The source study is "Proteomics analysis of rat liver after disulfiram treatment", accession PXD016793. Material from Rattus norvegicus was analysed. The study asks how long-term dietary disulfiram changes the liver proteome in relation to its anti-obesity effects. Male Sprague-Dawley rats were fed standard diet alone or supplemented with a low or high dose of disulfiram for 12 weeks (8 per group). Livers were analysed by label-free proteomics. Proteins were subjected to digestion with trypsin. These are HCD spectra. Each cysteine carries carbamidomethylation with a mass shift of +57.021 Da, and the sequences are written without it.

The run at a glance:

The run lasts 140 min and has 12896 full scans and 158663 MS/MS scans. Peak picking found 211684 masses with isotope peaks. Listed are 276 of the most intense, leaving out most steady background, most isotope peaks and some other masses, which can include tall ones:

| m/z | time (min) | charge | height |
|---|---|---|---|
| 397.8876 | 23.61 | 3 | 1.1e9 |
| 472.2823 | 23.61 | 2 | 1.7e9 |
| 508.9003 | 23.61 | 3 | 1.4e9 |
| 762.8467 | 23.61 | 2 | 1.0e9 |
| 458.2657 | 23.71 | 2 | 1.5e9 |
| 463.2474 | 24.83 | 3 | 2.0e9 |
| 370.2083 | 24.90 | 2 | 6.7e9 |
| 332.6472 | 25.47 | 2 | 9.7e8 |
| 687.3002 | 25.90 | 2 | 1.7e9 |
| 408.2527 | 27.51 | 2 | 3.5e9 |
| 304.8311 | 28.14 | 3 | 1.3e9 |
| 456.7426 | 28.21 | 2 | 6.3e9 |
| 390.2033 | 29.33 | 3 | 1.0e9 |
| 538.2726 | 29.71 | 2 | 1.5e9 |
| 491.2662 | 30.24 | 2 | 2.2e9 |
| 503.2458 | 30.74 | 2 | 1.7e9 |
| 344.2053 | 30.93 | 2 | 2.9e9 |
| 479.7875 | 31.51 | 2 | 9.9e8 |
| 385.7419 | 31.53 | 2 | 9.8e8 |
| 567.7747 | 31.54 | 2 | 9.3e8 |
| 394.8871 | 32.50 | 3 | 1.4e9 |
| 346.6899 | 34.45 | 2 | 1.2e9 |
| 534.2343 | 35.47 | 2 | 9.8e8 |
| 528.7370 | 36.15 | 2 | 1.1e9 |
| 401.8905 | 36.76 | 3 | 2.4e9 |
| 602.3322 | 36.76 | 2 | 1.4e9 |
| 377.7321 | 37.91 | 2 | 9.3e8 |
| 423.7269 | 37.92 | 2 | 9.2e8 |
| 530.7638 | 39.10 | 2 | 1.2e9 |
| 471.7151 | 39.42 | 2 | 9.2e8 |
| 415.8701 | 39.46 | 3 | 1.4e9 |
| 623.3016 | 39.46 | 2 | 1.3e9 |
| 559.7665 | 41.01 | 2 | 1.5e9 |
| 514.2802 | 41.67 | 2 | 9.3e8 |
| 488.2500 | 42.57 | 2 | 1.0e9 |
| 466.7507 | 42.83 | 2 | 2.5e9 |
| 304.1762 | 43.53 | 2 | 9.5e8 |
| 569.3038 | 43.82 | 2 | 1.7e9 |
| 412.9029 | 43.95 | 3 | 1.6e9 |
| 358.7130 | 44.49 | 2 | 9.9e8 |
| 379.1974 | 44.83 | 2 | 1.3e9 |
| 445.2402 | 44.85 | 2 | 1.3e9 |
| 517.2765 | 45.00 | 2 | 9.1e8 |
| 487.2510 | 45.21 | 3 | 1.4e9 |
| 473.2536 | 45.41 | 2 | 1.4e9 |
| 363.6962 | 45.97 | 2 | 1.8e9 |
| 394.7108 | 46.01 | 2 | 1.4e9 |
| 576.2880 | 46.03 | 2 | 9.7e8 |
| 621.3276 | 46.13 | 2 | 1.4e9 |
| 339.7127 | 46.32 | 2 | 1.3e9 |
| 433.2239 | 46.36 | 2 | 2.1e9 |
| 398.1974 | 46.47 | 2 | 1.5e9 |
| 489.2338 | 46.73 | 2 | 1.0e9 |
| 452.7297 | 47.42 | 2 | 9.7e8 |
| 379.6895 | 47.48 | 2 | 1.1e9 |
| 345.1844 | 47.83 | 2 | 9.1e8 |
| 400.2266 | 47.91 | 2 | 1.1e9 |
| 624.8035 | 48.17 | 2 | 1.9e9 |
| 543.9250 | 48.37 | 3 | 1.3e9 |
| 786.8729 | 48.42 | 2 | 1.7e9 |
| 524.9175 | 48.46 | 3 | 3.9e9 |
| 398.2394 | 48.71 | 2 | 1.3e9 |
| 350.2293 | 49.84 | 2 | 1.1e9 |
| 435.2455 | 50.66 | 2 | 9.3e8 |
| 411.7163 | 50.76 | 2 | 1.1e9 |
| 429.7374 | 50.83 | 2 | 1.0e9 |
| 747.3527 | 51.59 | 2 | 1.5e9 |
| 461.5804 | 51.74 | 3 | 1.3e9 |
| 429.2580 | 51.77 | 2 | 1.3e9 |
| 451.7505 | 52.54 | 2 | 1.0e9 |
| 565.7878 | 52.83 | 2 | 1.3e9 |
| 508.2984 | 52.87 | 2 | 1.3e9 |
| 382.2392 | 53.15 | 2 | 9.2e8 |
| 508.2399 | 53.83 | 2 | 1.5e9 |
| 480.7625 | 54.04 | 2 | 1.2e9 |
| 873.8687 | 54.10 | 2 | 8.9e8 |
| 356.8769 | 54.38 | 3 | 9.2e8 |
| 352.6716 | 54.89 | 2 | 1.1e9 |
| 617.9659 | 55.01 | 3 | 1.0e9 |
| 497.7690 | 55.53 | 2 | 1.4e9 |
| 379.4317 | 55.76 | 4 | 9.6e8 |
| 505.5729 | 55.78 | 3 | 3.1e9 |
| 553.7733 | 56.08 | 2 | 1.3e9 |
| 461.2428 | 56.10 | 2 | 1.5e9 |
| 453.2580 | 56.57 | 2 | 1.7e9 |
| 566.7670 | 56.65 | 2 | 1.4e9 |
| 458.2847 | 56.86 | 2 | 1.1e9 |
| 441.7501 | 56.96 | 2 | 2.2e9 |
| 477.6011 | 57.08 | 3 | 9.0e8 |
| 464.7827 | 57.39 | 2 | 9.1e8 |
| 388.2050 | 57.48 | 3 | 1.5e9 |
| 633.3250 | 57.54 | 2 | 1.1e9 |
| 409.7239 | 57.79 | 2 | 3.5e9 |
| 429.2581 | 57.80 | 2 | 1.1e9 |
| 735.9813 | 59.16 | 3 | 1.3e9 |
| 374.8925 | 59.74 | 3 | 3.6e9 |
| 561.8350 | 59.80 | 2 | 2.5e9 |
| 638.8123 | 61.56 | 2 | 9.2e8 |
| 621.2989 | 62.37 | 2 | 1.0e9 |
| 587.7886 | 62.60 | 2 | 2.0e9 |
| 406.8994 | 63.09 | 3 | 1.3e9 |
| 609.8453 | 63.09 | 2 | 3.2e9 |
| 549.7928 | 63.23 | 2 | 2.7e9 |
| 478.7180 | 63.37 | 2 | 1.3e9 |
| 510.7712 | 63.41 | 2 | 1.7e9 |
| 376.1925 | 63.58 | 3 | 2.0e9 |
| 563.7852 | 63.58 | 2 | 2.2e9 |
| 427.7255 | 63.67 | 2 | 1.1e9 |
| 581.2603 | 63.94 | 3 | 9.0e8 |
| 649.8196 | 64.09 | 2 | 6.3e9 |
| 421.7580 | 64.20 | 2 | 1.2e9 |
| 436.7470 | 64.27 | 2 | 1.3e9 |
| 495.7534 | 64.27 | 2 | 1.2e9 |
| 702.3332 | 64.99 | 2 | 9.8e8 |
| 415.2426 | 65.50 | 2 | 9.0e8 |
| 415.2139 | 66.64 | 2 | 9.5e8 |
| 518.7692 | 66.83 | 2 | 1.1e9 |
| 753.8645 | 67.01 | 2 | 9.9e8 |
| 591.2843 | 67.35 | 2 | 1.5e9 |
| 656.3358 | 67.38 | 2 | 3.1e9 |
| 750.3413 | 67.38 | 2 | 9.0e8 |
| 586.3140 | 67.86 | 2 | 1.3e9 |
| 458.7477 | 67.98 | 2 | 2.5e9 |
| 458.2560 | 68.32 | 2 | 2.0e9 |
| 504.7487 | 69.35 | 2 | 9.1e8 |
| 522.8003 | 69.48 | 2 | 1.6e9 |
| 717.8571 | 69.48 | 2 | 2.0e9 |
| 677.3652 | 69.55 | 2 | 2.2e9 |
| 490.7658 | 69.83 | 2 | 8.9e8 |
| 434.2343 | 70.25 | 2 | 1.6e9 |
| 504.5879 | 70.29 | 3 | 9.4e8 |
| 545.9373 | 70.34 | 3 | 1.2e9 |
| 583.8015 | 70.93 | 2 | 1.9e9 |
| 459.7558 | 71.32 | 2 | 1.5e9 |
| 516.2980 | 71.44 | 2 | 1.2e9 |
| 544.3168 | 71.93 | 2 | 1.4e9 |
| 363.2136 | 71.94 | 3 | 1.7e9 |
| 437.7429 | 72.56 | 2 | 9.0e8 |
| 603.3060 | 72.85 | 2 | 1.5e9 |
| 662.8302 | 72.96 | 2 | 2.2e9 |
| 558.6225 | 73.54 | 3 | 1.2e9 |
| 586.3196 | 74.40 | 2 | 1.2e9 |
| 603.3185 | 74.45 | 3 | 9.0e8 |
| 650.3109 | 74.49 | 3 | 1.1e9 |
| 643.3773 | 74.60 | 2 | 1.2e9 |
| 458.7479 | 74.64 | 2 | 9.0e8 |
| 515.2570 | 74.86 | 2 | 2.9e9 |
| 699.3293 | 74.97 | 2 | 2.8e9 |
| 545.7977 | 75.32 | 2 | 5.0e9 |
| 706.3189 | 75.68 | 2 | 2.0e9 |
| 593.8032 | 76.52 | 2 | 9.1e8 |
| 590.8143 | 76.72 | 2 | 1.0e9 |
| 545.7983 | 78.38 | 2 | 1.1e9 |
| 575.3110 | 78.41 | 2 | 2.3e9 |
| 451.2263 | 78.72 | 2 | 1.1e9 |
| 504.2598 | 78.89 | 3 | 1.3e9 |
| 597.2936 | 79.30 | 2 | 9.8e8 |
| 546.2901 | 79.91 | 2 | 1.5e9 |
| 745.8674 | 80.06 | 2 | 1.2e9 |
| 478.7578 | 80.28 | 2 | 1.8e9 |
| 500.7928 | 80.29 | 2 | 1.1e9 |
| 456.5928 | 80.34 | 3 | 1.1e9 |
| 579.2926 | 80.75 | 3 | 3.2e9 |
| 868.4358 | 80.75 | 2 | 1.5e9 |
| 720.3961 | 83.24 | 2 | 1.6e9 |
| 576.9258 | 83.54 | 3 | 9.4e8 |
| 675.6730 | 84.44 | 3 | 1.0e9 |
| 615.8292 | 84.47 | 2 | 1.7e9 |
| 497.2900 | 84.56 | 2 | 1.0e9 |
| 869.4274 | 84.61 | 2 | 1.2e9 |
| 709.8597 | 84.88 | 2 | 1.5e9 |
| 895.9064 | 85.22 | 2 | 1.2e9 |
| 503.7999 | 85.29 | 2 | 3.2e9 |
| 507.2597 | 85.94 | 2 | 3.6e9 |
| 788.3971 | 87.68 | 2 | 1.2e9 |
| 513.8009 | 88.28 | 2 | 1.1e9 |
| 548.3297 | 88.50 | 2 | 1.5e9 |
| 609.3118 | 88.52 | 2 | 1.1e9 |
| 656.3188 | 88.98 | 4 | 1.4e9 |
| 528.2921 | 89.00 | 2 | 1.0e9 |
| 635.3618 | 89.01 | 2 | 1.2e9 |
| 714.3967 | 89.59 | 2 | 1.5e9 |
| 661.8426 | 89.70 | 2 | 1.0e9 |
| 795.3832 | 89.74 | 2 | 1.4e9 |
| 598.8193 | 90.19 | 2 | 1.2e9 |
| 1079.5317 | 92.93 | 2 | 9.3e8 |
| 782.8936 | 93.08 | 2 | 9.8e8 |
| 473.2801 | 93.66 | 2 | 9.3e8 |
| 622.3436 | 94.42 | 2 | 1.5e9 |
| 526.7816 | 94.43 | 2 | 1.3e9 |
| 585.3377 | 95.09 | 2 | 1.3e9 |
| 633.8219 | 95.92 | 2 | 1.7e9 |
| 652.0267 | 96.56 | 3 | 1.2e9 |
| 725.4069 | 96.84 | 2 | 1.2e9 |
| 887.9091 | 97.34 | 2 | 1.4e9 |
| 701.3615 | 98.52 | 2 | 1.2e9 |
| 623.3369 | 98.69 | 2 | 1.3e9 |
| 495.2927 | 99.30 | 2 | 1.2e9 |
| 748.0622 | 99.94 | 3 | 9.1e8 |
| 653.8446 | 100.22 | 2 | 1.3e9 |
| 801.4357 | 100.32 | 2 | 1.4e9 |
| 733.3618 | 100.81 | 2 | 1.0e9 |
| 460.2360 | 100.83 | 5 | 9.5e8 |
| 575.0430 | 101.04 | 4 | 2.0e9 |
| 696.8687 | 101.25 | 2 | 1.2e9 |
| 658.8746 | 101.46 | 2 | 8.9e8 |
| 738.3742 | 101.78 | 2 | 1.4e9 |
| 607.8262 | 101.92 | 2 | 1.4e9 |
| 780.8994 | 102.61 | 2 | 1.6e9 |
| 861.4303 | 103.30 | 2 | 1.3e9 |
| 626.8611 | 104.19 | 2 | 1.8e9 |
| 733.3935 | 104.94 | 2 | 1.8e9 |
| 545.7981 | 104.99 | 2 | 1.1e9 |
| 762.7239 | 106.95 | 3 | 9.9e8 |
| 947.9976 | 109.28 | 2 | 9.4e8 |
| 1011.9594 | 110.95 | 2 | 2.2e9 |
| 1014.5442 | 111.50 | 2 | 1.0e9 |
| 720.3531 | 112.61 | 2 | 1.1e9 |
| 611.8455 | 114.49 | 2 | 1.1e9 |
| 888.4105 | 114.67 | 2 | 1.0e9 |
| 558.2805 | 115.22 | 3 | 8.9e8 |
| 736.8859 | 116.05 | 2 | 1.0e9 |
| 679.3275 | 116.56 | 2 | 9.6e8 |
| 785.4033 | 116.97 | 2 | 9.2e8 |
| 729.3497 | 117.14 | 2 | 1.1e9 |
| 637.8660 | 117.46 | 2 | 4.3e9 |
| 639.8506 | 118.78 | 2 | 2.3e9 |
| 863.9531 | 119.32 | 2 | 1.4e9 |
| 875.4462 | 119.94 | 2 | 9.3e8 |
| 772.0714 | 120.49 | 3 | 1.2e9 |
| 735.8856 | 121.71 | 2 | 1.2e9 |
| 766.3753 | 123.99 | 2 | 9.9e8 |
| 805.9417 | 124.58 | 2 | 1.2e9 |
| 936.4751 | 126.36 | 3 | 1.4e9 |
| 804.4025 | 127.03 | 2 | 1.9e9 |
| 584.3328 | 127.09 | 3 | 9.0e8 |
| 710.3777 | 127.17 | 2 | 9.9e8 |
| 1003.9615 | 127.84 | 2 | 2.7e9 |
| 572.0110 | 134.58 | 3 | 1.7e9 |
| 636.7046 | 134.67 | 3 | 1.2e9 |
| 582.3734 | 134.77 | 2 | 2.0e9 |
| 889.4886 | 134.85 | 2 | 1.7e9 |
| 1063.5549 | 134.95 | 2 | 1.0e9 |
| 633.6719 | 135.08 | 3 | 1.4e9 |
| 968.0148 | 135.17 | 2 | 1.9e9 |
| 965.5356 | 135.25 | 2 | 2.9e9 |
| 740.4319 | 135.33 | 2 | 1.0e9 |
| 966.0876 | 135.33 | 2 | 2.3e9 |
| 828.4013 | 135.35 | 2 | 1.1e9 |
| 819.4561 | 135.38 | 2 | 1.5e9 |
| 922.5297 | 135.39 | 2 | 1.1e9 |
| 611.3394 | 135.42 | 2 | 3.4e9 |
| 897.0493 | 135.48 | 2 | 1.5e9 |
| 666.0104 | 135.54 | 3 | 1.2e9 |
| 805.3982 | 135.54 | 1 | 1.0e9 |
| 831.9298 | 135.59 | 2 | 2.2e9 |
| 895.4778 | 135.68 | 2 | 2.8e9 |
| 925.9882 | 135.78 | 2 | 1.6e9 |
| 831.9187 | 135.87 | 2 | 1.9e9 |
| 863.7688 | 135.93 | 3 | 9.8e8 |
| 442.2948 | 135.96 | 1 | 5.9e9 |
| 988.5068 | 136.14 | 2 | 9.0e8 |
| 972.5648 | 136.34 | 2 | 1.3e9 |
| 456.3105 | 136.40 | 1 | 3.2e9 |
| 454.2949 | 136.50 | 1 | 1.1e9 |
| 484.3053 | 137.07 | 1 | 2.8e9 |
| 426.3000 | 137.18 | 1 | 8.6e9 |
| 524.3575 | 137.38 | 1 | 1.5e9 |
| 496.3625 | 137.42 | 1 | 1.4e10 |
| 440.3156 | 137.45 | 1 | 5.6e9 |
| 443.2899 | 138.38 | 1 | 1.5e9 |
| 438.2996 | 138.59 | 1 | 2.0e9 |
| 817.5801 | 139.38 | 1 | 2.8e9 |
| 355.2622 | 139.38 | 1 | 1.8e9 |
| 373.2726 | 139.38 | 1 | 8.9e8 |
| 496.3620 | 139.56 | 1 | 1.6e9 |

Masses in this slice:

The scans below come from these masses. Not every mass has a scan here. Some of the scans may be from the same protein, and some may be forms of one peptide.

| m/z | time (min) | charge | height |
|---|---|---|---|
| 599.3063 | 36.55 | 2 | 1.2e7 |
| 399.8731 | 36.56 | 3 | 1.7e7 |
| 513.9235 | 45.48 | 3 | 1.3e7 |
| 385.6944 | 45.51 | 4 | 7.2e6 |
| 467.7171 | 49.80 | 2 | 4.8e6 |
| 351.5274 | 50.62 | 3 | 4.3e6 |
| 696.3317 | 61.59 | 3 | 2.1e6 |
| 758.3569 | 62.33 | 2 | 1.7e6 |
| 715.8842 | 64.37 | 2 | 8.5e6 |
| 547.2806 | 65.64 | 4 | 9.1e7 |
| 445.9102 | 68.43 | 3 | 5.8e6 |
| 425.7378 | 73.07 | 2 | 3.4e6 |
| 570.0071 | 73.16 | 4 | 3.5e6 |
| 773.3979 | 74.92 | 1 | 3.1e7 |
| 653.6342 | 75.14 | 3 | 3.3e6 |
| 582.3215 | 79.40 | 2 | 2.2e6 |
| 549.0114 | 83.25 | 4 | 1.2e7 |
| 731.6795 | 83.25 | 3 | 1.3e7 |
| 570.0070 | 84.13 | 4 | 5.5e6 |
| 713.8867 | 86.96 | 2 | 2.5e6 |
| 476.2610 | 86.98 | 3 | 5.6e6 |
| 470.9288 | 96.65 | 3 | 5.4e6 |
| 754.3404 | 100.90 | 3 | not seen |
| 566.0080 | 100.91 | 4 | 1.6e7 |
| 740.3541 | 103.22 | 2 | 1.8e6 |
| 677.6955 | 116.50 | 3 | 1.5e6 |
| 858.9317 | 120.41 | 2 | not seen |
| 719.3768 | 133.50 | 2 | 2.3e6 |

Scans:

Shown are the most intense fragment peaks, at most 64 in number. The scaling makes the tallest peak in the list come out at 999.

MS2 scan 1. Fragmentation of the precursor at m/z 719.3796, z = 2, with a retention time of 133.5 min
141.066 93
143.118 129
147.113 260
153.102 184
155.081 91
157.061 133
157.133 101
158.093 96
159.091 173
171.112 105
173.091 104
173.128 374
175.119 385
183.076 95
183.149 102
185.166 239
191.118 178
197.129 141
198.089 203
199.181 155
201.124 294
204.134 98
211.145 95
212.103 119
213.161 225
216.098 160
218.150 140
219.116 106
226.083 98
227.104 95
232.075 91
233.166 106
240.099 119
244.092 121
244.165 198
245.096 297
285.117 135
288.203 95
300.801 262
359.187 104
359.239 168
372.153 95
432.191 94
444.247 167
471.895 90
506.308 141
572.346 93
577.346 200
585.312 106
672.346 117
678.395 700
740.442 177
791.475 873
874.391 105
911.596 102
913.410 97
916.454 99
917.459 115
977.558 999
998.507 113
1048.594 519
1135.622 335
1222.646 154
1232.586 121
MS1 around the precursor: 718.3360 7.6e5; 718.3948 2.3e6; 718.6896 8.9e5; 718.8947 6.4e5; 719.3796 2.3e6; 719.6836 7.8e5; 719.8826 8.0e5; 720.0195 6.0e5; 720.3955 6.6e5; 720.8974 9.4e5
Hits:
* GASSSAWLTAFALR, probability 0.99
Peak assignments: y1 = 175.119 | y2 = 288.203 | y3 = 359.239 | y4 = 506.308 | y5 = 577.346 | y6 = 678.395 | y7 = 791.475 | y8 = 977.558 | y9 = 1048.594 | y10 = 1135.622 | y11 = 1222.646 | b3 = 216.098 | y1-NH3 = 158.093 | b3-H2O = 198.089 | b4-H2O = 285.117 | b5-H2O = 372.153 | internal-TA-H2O = 155.081 | internal-TA = 173.091 | W immonium = 159.091

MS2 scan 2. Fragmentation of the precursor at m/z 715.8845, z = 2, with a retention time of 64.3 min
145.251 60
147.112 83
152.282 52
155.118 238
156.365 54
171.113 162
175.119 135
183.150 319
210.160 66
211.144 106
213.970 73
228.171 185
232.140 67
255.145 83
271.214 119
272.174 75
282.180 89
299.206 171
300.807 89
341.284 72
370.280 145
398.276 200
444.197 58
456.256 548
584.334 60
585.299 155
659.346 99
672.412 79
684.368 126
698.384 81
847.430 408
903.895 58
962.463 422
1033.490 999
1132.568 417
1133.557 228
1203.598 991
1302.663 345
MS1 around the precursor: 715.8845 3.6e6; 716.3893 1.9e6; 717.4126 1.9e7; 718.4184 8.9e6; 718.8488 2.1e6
Hits:
* KVAVADYVEPSPR, probability 0.99
Peak assignments: y1 = 175.119 | y2 = 272.174 | y4 = 456.256 | y5 = 585.299 | y6 = 684.368 | y7 = 847.430 | y8 = 962.463 | y9 = 1033.490 | y10 = 1132.568 | y11 = 1203.598 | y12 = 1302.663 | b2 = 228.171 | b3 = 299.206 | b4 = 398.276 | b6 = 584.334 | y2-NH3 = 255.145 | b2-H2O = 210.160 | b2-NH3 = 211.144 | b3-NH3 = 282.180 | a3 = 271.214 | a4 = 370.280 | internal-VA = 171.113

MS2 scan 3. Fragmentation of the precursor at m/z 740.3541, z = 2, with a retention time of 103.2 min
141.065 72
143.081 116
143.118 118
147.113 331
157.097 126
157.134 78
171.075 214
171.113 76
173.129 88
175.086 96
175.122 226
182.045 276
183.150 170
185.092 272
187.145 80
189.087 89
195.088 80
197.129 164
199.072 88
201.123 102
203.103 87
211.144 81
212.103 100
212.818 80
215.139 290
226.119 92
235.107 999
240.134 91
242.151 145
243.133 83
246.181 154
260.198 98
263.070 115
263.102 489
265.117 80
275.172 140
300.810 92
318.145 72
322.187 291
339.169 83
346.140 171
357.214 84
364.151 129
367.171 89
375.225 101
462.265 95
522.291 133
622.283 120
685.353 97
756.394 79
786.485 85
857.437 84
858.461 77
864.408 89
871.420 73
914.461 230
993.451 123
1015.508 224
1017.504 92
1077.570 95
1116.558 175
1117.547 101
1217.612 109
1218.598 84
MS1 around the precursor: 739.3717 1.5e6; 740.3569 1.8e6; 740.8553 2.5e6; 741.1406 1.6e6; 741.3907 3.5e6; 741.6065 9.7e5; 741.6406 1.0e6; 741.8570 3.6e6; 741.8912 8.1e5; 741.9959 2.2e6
Hits:
* DFTTTGTAYFEVK, probability 0.99
Peak assignments: y1 = 147.113 | y2 = 246.181 | y3 = 375.225 | y4 = 522.291 | y5 = 685.353 | y6 = 756.394 | y7 = 857.437 | y8 = 914.461 | y9 = 1015.508 | y10 = 1116.558 | y11 = 1217.612 | b2 = 263.102 | b3 = 364.151 | y3-H2O = 357.214 | b3-H2O = 346.140 | a2 = 235.107
Likely co-fragmented peptide: ELNEEKLEKLEEITMDGAK (3+), giving b2 = 243.133 | y3 = 275.172 | y6 = 622.283 | y8 = 864.408 | y9 = 993.451

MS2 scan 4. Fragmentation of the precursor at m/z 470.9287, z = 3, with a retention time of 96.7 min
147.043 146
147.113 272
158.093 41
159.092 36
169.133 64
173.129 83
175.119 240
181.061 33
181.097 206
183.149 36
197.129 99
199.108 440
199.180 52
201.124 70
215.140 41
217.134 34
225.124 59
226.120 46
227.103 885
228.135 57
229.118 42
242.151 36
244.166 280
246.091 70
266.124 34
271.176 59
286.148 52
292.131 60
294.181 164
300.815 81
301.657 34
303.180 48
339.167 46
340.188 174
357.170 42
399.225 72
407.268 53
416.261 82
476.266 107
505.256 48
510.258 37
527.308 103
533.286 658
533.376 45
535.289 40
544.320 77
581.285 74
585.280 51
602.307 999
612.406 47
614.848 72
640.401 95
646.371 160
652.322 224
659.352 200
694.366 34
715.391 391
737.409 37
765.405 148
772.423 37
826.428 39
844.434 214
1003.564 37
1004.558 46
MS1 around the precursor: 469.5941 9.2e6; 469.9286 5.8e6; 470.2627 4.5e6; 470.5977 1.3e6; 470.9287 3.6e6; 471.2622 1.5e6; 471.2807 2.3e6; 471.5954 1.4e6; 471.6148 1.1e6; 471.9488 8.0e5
Hits:
* LMHQAALLGGMIR, probability 0.99
Peak assignments: y1 = 175.119 | y4 = 476.266 | y5 = 533.286 | y6 = 646.371 | b5 = 581.285 | b6 = 652.322 | b7 = 765.405 | y1-NH3 = 158.093 | y2-NH3 = 271.176 | a2 = 217.134 | a7 = 737.409 | internal-LGG = 228.135 | internal-GGM = 246.091

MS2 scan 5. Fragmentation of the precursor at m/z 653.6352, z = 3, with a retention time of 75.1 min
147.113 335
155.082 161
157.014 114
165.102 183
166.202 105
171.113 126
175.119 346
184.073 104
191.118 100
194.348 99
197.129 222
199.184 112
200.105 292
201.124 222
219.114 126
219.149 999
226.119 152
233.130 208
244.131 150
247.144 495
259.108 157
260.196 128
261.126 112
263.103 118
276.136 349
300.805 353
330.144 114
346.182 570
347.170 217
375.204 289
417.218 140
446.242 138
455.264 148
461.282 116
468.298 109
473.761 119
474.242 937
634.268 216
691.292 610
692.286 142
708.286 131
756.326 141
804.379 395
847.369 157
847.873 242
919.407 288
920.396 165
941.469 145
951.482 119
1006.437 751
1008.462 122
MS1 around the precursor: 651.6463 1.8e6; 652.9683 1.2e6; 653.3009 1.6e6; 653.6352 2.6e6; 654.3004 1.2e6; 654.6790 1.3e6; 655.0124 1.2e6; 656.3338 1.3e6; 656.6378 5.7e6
Hits:
* VFQAFDDKSDLGCGAGGGR isolated at M+2, probability 0.99
Peak assignments: y1 = 175.119 | y4 = 346.182 | y5 = 417.218 | y6 = 474.242 | y7 = 634.268 | y8 = 691.292 | y9 = 804.379 | y10 = 919.407 | y11 = 1006.437 | y15^2 = 756.326 | b2 = 247.144 | b3 = 375.204 | b4 = 446.242 | y17-NH3^2 = 847.369 | y18-H2O^2 = 920.396 | a2 = 219.149 | internal-LG = 171.113 | internal-AF-CO = 191.118 | internal-QA = 200.105 | internal-AF = 219.114 | internal-DK = 244.131 | internal-FD = 263.103 | internal-FQ = 276.136 | internal-FQA = 347.170 | y17-NH3^2+i = 847.873

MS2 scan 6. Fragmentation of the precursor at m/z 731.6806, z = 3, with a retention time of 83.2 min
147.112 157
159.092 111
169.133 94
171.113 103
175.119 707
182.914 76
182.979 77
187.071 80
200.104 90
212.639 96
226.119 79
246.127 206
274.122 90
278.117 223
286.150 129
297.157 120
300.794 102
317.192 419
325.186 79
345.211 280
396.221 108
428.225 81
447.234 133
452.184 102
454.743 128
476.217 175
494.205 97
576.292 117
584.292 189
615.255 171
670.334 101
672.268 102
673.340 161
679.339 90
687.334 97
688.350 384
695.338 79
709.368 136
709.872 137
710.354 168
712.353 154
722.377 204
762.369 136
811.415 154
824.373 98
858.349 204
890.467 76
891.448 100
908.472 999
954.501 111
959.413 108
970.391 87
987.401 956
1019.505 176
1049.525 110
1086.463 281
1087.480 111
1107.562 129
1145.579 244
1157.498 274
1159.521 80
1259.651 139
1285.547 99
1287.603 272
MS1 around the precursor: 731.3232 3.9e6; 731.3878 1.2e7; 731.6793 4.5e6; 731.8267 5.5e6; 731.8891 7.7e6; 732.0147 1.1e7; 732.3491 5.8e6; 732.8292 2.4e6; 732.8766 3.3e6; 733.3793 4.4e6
Hits:
* DAQHYGWEVAQPVQHNWK, probability 0.99
Peak assignments: y1 = 147.112 | y3 = 447.234 | y4 = 584.292 | y5 = 712.353 | y6 = 811.415 | y7 = 908.472 | y7^2 = 454.743 | y9 = 1107.562 | b2 = 187.071 | b4 = 452.184 | b5 = 615.255 | b6 = 672.268 | b7 = 858.349 | b8 = 987.401 | b8^2 = 494.205 | b9 = 1086.463 | b10 = 1157.498 | b11 = 1285.547 | y5-NH3 = 695.338 | y7-NH3 = 891.448 | y8-NH3 = 1019.505 | internal-VA = 171.113 | internal-AQ = 200.104 | internal-QP = 226.119 | internal-AQP = 297.157 | internal-QPV = 325.186 | internal-VAQP = 396.221 | internal-PVQHN = 576.292 | internal-PVQHNW = 762.369 | W immonium = 159.092

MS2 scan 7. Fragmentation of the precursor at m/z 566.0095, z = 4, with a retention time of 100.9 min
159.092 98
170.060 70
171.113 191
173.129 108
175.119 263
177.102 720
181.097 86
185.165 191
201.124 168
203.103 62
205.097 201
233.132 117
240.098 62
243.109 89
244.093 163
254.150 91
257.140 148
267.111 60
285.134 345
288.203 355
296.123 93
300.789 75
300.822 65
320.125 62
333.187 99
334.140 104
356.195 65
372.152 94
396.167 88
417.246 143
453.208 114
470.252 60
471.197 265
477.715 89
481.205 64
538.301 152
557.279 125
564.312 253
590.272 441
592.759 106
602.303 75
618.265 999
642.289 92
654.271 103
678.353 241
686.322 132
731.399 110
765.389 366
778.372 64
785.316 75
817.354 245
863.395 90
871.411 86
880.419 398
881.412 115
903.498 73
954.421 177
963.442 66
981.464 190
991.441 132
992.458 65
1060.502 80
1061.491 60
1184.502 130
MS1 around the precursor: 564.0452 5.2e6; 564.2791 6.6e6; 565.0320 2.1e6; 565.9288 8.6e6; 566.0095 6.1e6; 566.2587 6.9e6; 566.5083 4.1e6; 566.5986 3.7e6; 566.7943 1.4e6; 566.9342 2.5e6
Hits:
* GFDQQMASLVTEHMESHGTR, probability 0.99
Peak assignments: y1 = 175.119 | y3 = 333.187 | y4 = 470.252 | y5 = 557.279 | y6 = 686.322 | y7 = 817.354 | y8 = 954.421 | y8^2 = 477.715 | y10 = 1184.502 | y10^2 = 592.759 | y11^2 = 642.289 | b2 = 205.097 | b3 = 320.125 | a2 = 177.102 | internal-DQQ = 372.152

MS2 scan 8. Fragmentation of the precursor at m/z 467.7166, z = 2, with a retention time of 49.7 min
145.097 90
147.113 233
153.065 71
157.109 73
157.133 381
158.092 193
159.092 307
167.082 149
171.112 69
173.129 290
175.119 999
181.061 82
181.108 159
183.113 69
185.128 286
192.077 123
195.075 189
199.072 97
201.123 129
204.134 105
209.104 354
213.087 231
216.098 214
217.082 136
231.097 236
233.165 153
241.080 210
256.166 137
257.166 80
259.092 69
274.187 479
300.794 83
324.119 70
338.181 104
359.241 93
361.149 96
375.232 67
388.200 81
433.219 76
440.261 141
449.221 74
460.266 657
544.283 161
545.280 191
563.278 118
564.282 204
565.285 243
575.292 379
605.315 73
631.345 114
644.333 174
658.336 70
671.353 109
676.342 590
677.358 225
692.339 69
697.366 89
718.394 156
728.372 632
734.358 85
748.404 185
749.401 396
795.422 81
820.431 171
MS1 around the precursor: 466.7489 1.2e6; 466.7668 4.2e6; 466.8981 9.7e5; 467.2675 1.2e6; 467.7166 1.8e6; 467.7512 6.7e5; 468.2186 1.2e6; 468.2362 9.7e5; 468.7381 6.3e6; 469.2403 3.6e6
Hits:
* EETDWVR, probability 0.99
Peak assignments: y1 = 175.119 | y2 = 274.187 | y3 = 460.266 | y4 = 575.292 | y5 = 676.342 | b2 = 259.092 | y1-H2O = 157.109 | y1-NH3 = 158.092 | y5-H2O = 658.336 | b2-H2O = 241.080 | a2 = 231.097 | W immonium = 159.092

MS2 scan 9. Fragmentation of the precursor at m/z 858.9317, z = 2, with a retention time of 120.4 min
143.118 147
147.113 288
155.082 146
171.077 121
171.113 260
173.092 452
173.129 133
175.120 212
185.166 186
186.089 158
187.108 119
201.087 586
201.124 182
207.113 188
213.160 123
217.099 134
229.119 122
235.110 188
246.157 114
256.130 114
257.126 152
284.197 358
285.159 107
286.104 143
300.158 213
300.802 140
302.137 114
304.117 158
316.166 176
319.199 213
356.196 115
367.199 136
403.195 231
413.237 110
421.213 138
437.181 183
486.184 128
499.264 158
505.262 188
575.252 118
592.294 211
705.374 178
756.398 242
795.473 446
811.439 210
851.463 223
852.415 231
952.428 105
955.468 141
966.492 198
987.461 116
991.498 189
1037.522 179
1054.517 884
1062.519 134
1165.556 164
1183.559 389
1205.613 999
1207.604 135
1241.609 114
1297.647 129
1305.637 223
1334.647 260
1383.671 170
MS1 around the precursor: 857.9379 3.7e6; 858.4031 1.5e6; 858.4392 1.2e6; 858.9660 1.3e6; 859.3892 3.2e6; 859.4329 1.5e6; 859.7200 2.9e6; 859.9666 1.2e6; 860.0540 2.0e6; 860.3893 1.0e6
Hits:
* FSVSIEPESNFIGYK, probability 0.99
Peak assignments: y1 = 147.113 | y3 = 367.199 | y9 = 1054.517 | y10 = 1183.559 | y10^2 = 592.294 | y12 = 1383.671 | b2 = 235.110 | b4 = 421.213 | y10-H2O = 1165.556 | b2-H2O = 217.099 | b3-H2O = 316.166 | b4-H2O = 403.195 | a2 = 207.113

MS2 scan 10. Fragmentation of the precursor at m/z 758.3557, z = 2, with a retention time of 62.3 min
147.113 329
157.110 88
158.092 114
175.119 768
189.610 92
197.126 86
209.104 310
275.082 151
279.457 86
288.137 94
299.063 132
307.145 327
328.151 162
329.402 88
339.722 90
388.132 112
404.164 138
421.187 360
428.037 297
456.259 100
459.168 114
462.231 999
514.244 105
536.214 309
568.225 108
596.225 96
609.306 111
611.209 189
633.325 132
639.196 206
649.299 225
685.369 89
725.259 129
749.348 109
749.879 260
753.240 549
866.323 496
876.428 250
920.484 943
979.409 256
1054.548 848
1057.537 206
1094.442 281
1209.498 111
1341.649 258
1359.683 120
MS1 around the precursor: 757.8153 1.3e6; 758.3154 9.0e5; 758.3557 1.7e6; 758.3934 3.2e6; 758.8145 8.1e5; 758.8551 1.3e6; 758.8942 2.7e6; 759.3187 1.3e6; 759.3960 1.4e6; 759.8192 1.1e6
Hits: none found

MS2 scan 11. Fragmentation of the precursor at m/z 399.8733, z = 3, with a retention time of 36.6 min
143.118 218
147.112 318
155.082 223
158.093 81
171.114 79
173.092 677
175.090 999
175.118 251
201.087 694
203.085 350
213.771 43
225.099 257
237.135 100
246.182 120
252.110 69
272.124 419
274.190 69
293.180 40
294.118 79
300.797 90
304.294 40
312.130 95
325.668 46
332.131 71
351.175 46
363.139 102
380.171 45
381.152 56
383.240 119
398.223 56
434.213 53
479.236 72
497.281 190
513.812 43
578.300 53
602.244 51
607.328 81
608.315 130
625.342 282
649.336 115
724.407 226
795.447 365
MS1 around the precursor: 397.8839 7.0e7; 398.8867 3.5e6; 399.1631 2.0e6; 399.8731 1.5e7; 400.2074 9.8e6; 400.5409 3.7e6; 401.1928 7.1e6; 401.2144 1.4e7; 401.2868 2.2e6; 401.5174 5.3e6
Hits:
* AMAEAVQNHVK, probability 0.99
Peak assignments: y1 = 147.112 | y2 = 246.182 | y3 = 383.240 | y4 = 497.281 | y5 = 625.342 | y6 = 724.407 | y7 = 795.447 | y7^2 = 398.223 | b2 = 203.085 | y5-NH3 = 608.315 | a2 = 175.090 | internal-AV-CO = 143.118 | internal-AV = 171.114 | internal-AE-CO = 173.092 | internal-AE = 201.087 | internal-HV = 237.135 | internal-NH = 252.110 | internal-AEA = 272.124 | internal-NHV = 351.175 | internal-QNH = 380.171 | internal-VQNH = 479.236

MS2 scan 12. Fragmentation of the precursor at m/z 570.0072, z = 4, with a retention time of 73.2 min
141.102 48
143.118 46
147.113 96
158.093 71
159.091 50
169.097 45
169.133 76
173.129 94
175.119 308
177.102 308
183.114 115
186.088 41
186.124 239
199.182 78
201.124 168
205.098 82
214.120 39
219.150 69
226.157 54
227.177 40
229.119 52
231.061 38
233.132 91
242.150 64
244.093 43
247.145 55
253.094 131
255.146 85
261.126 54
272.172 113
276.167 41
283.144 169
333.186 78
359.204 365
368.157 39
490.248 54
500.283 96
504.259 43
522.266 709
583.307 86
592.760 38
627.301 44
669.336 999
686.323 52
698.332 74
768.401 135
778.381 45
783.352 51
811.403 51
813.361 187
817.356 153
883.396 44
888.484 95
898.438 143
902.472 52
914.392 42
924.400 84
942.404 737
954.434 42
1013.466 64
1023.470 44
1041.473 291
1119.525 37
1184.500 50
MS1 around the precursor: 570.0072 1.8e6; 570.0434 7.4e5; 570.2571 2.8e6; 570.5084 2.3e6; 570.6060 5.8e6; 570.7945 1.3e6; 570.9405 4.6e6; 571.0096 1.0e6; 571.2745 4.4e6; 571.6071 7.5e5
Against scan 7, the neutral mass is about 15.99 Da heavier. The peaks in common include that scan's b2, y1, y3, y6, y7, y8, y10 and y10^2.
Hits:
* GFDQQM[+15.9949]ASLVTEHMESHGTR, probability 0.90
Peak assignments: y1 = 175.119 | y2 = 276.167 | y3 = 333.186 | y6 = 686.323 | y7 = 817.356 | y8 = 954.434 | y10 = 1184.500 | y10^2 = 592.760 | b2 = 205.098 | y1-NH3 = 158.093 | a2 = 177.102
Likely co-fragmented peptide: KPEEVDDEVFYSPR (3+), giving b2 = 226.157 | y2 = 272.172 | y3 = 359.204 | y4 = 522.266 | b5 = 583.307 | y5 = 669.336 | b6 = 698.332 | y6 = 768.401 | b7 = 813.361 | b8 = 942.404 | b9 = 1041.473

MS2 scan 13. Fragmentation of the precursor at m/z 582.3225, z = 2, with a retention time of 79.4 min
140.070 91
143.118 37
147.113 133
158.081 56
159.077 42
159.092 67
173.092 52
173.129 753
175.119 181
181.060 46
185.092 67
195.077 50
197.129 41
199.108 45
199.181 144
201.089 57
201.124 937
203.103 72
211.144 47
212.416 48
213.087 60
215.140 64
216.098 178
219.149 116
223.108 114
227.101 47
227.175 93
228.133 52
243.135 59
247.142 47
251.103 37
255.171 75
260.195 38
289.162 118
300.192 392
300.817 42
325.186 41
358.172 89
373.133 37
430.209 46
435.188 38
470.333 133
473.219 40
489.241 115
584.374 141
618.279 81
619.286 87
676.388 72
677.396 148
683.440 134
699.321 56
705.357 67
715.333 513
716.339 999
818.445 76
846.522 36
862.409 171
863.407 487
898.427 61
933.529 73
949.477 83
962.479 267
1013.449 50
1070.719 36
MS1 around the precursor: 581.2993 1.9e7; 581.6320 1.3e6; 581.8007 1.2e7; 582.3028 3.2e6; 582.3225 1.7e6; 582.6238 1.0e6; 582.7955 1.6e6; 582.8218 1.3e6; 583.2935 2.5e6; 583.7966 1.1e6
Hits:
* ETSYVNPIIK, probability 0.90
Peak assignments: y1 = 147.113 | y2 = 260.195 | y4 = 470.333 | y5 = 584.374 | y6 = 683.440 | y7 = 846.522 | y8 = 933.529 | b2-H2O = 213.087 | a2 = 203.103
Likely co-fragmented peptide: SLVFPEAENR (2+), giving y1 = 175.119 | b2 = 201.124 | y2 = 289.162 | b3 = 300.192 | y4 = 489.241 | y5 = 618.279 | y6 = 715.333

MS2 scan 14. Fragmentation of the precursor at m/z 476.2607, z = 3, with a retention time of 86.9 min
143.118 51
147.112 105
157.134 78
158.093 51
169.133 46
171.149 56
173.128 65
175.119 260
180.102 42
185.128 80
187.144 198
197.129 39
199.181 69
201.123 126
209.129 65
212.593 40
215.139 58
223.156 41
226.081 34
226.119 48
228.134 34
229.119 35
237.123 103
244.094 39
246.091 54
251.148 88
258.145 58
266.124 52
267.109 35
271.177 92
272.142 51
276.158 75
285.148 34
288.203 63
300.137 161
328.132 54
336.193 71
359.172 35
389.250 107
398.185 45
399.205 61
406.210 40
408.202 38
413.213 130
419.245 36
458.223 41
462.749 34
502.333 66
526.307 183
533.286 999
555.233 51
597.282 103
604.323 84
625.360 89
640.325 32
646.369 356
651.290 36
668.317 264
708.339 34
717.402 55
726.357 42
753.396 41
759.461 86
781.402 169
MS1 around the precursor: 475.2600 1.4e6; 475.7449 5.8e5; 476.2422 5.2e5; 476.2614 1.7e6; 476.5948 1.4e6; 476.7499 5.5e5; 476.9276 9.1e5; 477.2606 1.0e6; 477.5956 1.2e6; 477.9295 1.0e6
Against scan 4, this peptide measures about 16.00 Da heavier. Shared peaks include scan 4's y1, y5 and y6. Shifted by that mass: scan 4's b5 to 597.282, b6 to 668.317, b7 to 781.402.
Hits:
* LM[+15.9949]HQAALLGGMIR, probability 0.99
Peak assignments: y1 = 175.119 | y2 = 288.203 | y3 = 419.245 | y5 = 533.286 | y6 = 646.369 | y7 = 759.461 | b3 = 398.185 | b5 = 597.282 | b6 = 668.317 | b7 = 781.402 | y1-NH3 = 158.093 | y2-NH3 = 271.177 | b2-CH4SO = 197.129 | b6-CH4SO = 604.323 | b6-NH3 = 651.290 | b7-CH4SO = 717.402 | a6 = 640.325 | internal-AL-CO = 157.134 | internal-AL = 185.128 | internal-LGG = 228.134 | internal-GGM = 246.091 | internal-HQ = 266.124 | internal-LGGM = 359.172 | internal-HQAA = 408.202

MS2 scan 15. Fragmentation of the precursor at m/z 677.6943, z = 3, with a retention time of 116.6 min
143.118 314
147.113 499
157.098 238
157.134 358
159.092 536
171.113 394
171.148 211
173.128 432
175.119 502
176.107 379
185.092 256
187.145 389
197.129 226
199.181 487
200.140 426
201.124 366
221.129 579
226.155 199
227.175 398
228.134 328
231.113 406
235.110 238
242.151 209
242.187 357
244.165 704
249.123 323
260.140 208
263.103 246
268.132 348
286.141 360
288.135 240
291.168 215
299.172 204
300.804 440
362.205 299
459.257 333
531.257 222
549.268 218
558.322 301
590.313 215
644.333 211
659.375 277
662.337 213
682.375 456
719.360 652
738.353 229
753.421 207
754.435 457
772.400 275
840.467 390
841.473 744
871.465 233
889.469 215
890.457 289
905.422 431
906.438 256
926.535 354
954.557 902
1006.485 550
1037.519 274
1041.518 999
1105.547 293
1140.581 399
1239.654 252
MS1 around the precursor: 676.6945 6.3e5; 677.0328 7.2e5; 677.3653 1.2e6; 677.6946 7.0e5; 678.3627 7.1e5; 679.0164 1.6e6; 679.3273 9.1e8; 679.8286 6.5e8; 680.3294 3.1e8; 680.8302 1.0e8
Hits:
* KLPTNQLQ[+0.9840]VTWEDLASGK isolated at M+2, probability 0.60
* KLPTN[+0.9840]QLQVTWEDLASGK isolated at M+2, probability 0.15
* KLPTNQLQVTWEDLASGK isolated at M+3, probability 0.10
Deamidation and a 13C precursor both add about 1 Da.
Peak assignments, taking the likeliest candidate: y1 = 147.113 | y3 = 291.168 | y4 = 362.205 | y6 = 590.313 | y7 = 719.360 | y8 = 905.422 | y9 = 1006.485 | y10 = 1105.547 | b2 = 242.187 | b6 = 682.375 | W immonium = 159.092

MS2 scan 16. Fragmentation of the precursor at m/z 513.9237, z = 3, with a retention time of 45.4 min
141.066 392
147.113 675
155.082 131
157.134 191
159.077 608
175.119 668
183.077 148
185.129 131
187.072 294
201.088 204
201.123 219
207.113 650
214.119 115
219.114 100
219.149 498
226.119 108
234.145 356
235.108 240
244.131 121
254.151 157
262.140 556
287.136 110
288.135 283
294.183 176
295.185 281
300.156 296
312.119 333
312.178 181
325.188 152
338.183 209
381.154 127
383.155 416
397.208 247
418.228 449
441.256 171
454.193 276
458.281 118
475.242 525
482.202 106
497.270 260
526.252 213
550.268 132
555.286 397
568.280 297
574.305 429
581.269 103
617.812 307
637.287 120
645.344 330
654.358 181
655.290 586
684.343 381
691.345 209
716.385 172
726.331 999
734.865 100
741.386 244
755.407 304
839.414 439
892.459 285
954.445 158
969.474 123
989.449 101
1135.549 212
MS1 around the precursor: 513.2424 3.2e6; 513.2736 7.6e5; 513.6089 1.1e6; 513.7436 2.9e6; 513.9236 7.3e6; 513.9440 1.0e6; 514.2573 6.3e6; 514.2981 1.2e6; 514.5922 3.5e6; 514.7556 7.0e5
Hits:
* ASFVNEHTVHGVDK, probability 0.99
Peak assignments: y1 = 147.113 | y2 = 262.140 | y4 = 418.228 | y5 = 555.286 | y6 = 654.358 | y7 = 755.407 | y8 = 892.459 | y10 = 1135.549 | y10^2 = 568.280 | y11^2 = 617.812 | y12^2 = 691.345 | y13^2 = 734.865 | b2 = 159.077 | y2-H2O = 244.131 | b2-H2O = 141.066 | b3-H2O = 288.135 | b11-H2O^2 = 581.269 | internal-HTV = 338.183 | internal-NEH = 381.154 | internal-HTVH = 475.242 | internal-NEHT = 482.202

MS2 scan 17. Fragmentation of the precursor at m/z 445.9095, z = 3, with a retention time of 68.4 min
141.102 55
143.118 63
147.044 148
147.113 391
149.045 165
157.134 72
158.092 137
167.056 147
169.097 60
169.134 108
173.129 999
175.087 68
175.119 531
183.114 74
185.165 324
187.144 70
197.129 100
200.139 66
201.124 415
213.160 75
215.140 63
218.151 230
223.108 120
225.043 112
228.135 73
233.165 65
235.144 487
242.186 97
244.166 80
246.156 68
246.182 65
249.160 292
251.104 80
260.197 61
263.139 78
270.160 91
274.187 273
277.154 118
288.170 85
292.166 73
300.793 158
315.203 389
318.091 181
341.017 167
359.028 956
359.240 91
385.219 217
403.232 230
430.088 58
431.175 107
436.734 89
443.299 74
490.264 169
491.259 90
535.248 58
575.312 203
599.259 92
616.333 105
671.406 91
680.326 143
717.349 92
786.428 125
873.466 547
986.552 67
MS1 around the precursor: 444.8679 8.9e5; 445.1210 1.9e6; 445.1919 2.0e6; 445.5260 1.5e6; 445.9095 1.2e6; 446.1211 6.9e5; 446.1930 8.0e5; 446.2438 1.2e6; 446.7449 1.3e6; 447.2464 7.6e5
Hits:
* VYSLSDDLKPAK, probability 0.99
Peak assignments: y1 = 147.113 | y2 = 218.151 | y3 = 315.203 | y4 = 443.299 | y6 = 671.406 | y7 = 786.428 | y8 = 873.466 | y9 = 986.552 | b2 = 263.139 | y2-H2O = 200.139 | y2-NH3 = 201.124 | a2 = 235.144 | internal-SDD = 318.091 | internal-LSDD = 431.175

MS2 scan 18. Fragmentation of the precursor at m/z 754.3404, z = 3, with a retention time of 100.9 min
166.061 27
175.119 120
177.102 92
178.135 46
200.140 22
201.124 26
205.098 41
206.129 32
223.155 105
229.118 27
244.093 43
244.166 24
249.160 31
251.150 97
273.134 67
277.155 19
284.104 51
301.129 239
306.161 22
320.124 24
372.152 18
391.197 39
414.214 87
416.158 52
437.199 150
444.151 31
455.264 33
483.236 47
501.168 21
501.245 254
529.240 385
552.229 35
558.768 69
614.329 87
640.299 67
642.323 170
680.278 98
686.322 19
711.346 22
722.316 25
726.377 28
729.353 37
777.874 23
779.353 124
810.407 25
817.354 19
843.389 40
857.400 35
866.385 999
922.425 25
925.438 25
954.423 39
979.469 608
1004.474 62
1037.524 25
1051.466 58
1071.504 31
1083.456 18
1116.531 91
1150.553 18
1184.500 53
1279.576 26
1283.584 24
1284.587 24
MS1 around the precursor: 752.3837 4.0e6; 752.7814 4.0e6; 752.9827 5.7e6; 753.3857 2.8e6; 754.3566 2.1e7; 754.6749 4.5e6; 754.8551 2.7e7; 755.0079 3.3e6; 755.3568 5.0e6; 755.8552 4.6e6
The same neutral mass as scan 7, at another charge and at about the same time. Shared peaks include scan 7's b2, b3, y1, y6, y7, y8 and y10.
Hits:
* GFDQQMASLVTEHMESHGTR, probability 0.90
Peak assignments: y1 = 175.119 | y6 = 686.322 | y7 = 817.354 | y8 = 954.423 | y9 = 1083.456 | y10 = 1184.500 | y11 = 1283.584 | y14^2 = 777.874 | y15^2 = 843.389 | b2 = 205.098 | b3 = 320.124 | b14-H2O^2 = 779.353 | a2 = 177.102 | y11+i = 1284.587
Likely co-fragmented peptide: LDYHISVQDMMR (2+), giving b2 = 229.118 | y2 = 306.161 | y3 = 437.199 | b4 = 529.240 | y4 = 552.229 | b5 = 642.323 | b6 = 729.353 | y7 = 866.385 | y8 = 979.469 | b9 = 1071.504 | y9 = 1116.531

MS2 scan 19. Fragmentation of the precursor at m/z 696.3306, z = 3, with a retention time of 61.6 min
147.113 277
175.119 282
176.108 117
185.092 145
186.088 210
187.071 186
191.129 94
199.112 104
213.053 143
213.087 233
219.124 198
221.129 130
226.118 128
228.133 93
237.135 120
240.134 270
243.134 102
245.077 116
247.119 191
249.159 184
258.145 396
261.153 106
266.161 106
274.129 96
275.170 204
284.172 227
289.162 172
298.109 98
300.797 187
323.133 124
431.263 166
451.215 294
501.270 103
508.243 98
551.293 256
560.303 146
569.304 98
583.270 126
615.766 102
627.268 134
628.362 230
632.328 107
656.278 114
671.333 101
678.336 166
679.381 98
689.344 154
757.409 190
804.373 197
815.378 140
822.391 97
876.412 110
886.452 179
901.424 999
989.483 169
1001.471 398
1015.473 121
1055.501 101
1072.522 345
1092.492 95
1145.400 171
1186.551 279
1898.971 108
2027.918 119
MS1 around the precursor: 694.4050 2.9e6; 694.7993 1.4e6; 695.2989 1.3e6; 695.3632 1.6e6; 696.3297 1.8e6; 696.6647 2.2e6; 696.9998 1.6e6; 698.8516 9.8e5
Hits:
* KELGSLEEDANPDEEGVQK, probability 0.99
Peak assignments: y1 = 147.113 | y2 = 275.170 | y4 = 431.263 | y5 = 560.303 | y6 = 689.344 | y7 = 804.373 | y8 = 901.424 | y8^2 = 451.215 | y9 = 1015.473 | y9^2 = 508.243 | b2 = 258.145 | b6 = 628.362 | b7 = 757.409 | b8 = 886.452 | b9 = 1001.471 | b10 = 1072.522 | b11 = 1186.551 | y6-H2O = 671.333 | b2-H2O = 240.134 | b10-NH3 = 1055.501 | internal-PD-CO = 185.092 | internal-AN = 186.088 | internal-DA = 187.071 | internal-PD = 213.087 | internal-VQ = 228.133 | internal-EL = 243.134 | internal-ED = 245.077

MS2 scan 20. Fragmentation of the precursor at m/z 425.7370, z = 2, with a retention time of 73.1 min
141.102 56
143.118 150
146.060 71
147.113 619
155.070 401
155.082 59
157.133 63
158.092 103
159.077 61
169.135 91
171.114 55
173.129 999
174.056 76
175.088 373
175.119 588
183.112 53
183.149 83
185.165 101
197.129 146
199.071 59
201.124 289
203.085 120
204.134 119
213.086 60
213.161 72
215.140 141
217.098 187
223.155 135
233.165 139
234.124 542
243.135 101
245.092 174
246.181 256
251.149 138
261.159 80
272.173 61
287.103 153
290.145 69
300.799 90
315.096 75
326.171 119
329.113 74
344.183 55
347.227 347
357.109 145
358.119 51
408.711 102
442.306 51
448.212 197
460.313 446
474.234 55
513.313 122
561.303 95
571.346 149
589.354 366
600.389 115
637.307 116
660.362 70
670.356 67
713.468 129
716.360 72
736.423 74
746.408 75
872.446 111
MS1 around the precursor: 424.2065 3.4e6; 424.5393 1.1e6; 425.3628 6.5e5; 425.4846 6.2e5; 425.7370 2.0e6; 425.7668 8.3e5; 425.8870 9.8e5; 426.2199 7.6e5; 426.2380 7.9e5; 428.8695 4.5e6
Hits:
* NFEITVK, probability 0.98
Peak assignments: y1 = 147.113 | y2 = 246.181 | y3 = 347.227 | y4 = 460.313 | y5 = 589.354 | y6 = 736.423 | y4-H2O = 442.306 | y5-H2O = 571.346 | b2-NH3 = 245.092 | a2 = 234.124 | internal-EIT-H2O = 326.171 | internal-EIT = 344.183

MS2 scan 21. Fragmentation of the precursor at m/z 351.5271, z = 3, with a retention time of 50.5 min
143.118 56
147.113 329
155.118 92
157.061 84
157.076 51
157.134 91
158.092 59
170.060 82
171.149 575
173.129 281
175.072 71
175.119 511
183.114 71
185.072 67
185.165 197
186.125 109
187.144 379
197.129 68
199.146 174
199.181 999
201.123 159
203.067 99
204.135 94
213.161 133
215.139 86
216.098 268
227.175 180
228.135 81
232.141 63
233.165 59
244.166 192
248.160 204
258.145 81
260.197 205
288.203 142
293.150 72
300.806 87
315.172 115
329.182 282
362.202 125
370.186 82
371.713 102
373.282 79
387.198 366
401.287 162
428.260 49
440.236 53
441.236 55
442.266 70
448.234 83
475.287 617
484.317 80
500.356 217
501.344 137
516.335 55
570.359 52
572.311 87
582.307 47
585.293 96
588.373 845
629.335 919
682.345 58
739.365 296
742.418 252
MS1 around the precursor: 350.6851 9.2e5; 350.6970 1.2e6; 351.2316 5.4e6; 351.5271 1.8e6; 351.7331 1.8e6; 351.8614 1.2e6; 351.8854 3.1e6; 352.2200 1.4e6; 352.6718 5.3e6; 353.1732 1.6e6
Hits:
* VTIGPHCIR, probability 0.99
Peak assignments: y1 = 175.119 | y2 = 288.203 | y3 = 448.234 | y4 = 585.293 | y4^2 = 293.150 | y5 = 682.345 | y6 = 739.365 | y6^2 = 370.186 | b2 = 201.123 | y1-NH3 = 158.092 | b2-H2O = 183.114 | a2 = 173.129

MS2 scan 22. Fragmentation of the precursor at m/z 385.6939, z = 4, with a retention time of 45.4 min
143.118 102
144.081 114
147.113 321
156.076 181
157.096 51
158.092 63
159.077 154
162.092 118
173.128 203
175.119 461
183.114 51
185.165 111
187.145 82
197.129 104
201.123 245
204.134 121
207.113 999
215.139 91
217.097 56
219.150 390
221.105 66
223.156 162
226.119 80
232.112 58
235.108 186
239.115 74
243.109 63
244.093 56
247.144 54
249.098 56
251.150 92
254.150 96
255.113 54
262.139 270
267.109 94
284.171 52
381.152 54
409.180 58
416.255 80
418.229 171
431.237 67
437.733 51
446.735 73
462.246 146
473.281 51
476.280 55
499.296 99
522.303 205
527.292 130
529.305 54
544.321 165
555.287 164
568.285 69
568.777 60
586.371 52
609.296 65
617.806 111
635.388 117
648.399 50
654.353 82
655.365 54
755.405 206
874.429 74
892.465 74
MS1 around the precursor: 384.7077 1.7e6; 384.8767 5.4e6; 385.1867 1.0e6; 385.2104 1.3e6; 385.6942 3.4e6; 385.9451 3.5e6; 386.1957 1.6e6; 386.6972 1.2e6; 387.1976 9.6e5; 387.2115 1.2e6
Same neutral mass as scan 16, at another charge and at about the same time. The peaks in common include scan 16's y2, y4, y5, y6, y7, y8, y10^2 and y11^2.
Hits:
* ASFVNEHTVHGVDK, probability 0.99
Peak assignments: y1 = 147.113 | y2 = 262.139 | y4 = 418.229 | y5 = 555.287 | y6 = 654.353 | y7 = 755.405 | y8 = 892.465 | y8^2 = 446.735 | y10^2 = 568.285 | y11^2 = 617.806 | b2 = 159.077 | y8-H2O^2 = 437.733 | y11-NH3^2 = 609.296 | internal-NEH = 381.152 | internal-HGVD = 409.180

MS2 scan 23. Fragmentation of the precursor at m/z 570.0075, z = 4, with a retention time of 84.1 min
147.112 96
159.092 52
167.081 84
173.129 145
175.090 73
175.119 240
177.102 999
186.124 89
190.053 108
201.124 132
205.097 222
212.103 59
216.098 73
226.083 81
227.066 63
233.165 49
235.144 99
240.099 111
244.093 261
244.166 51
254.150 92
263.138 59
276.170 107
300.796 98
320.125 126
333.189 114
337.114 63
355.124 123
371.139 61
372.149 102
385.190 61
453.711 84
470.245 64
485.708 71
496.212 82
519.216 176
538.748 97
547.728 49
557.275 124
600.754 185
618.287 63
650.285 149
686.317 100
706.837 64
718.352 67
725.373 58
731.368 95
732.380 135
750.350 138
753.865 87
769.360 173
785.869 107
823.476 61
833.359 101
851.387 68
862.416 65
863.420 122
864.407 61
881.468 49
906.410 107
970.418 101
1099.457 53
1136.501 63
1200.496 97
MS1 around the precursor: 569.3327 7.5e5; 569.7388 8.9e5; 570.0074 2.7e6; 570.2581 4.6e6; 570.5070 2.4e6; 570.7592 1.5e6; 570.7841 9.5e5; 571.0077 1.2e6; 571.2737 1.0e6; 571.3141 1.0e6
Same precursor as scan 12, but 11 min later. A modification may sit on another residue here, which would move the fragments between the two sites. The peaks in common include scan 12's b2, y1, y2, y3 and y6.
Hits:
* GFDQQMASLVTEHM[+15.9949]ESHGTR, probability 0.99
Peak assignments: y1 = 175.119 | y2 = 276.170 | y3 = 333.189 | y4 = 470.245 | y5 = 557.275 | y6 = 686.317 | y7 = 833.359 | y8 = 970.418 | y8^2 = 485.708 | y9 = 1099.457 | y10 = 1200.496 | y10^2 = 600.754 | y11^2 = 650.285 | y12^2 = 706.837 | y13^2 = 750.350 | y14^2 = 785.869 | y15^2 = 851.387 | b2 = 205.097 | b3 = 320.125 | y7-CH4SO = 769.360 | y8-CH4SO^2 = 453.711 | y13-CH4SO^2 = 718.352 | y14-CH4SO^2 = 753.865 | y16-H2O^2 = 906.410 | a2 = 177.102 | internal-SL-CO = 173.129 | internal-SL = 201.124 | internal-DQ-CO = 216.098 | internal-DQ = 244.093 | internal-DQQ = 372.149

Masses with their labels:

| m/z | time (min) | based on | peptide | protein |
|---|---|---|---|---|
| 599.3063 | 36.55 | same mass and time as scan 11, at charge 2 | AMAEAVQNHVK | Txnrd2 |
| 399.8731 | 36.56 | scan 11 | AMAEAVQNHVK | Txnrd2 |
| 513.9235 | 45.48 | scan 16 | ASFVNEHTVHGVDK | Txnrd2 |
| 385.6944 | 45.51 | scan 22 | ASFVNEHTVHGVDK | Txnrd2 |
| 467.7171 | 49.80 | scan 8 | EETDWVR | Cnpy3 |
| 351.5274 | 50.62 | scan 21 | VTIGPHCIR | C5 |
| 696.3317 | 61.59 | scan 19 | KELGSLEEDANPDEEGVQK | Cnpy3 |
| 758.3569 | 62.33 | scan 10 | unknown | - |
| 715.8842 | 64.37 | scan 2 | KVAVADYVEPSPR | Txnrd2 |
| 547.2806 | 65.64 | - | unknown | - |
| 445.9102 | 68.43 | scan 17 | VYSLSDDLKPAK | C5 |
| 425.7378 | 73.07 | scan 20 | NFEITVK | C5 |
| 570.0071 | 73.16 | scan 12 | GFDQQM[+15.9949]ASLVTEHMESHGTR | Txnrd2 |
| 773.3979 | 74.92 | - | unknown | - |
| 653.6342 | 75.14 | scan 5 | VFQAFDDKSDLGCGAGGGR isolated at M+2 | C5 |
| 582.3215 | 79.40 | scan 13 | ETSYVNPIIK | C5 |
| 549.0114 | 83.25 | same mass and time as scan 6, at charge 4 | DAQHYGWEVAQPVQHNWK | Txnrd2 |
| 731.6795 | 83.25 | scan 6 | DAQHYGWEVAQPVQHNWK | Txnrd2 |
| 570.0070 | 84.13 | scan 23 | GFDQQMASLVTEHM[+15.9949]ESHGTR | Txnrd2 |
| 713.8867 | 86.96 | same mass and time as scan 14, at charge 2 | LM[+15.9949]HQAALLGGMIR | Txnrd2 |
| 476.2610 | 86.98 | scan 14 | LM[+15.9949]HQAALLGGMIR | Txnrd2 |
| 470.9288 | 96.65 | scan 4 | LMHQAALLGGMIR | Txnrd2 |
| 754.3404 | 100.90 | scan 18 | GFDQQMASLVTEHMESHGTR | Txnrd2 |
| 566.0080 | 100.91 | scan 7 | GFDQQMASLVTEHMESHGTR | Txnrd2 |
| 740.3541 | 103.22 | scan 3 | DFTTTGTAYFEVK | C5 |
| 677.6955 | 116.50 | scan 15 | KLPTNQLQ[+0.9840]VTWEDLASGK isolated at M+2 (uncertain) | Txnrd2 |
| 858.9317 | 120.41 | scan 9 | FSVSIEPESNFIGYK | C5 |
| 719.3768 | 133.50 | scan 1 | GASSSAWLTAFALR | C5 |

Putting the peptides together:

- Scans 1, 3, 5, 9, 13, 17, 20 and 21: 8 peptides of Complement C5 (C5, P08650). These scans cover residues 145-156, 208-220, 227-241, 245-251, 623-641, 722-730, 1075-1088 and 1267-1276 of its 1681 residues.
- Scans 2, 4, 6, 7, 11, 12, 14, 15, 16, 18, 22 and 23: 7 peptides of Thioredoxin reductase 2, mitochondrial (Txnrd2, Q9Z0J5). These scans cover residues 66-78, 98-139, 161-174, 257-276 and 288-305 of its 526 residues.
- Scans 8 and 19: 2 peptides of Protein canopy homolog 3 (Cnpy3, G3V828). These scans cover residues 122-128 and 331-349 of its 361 residues.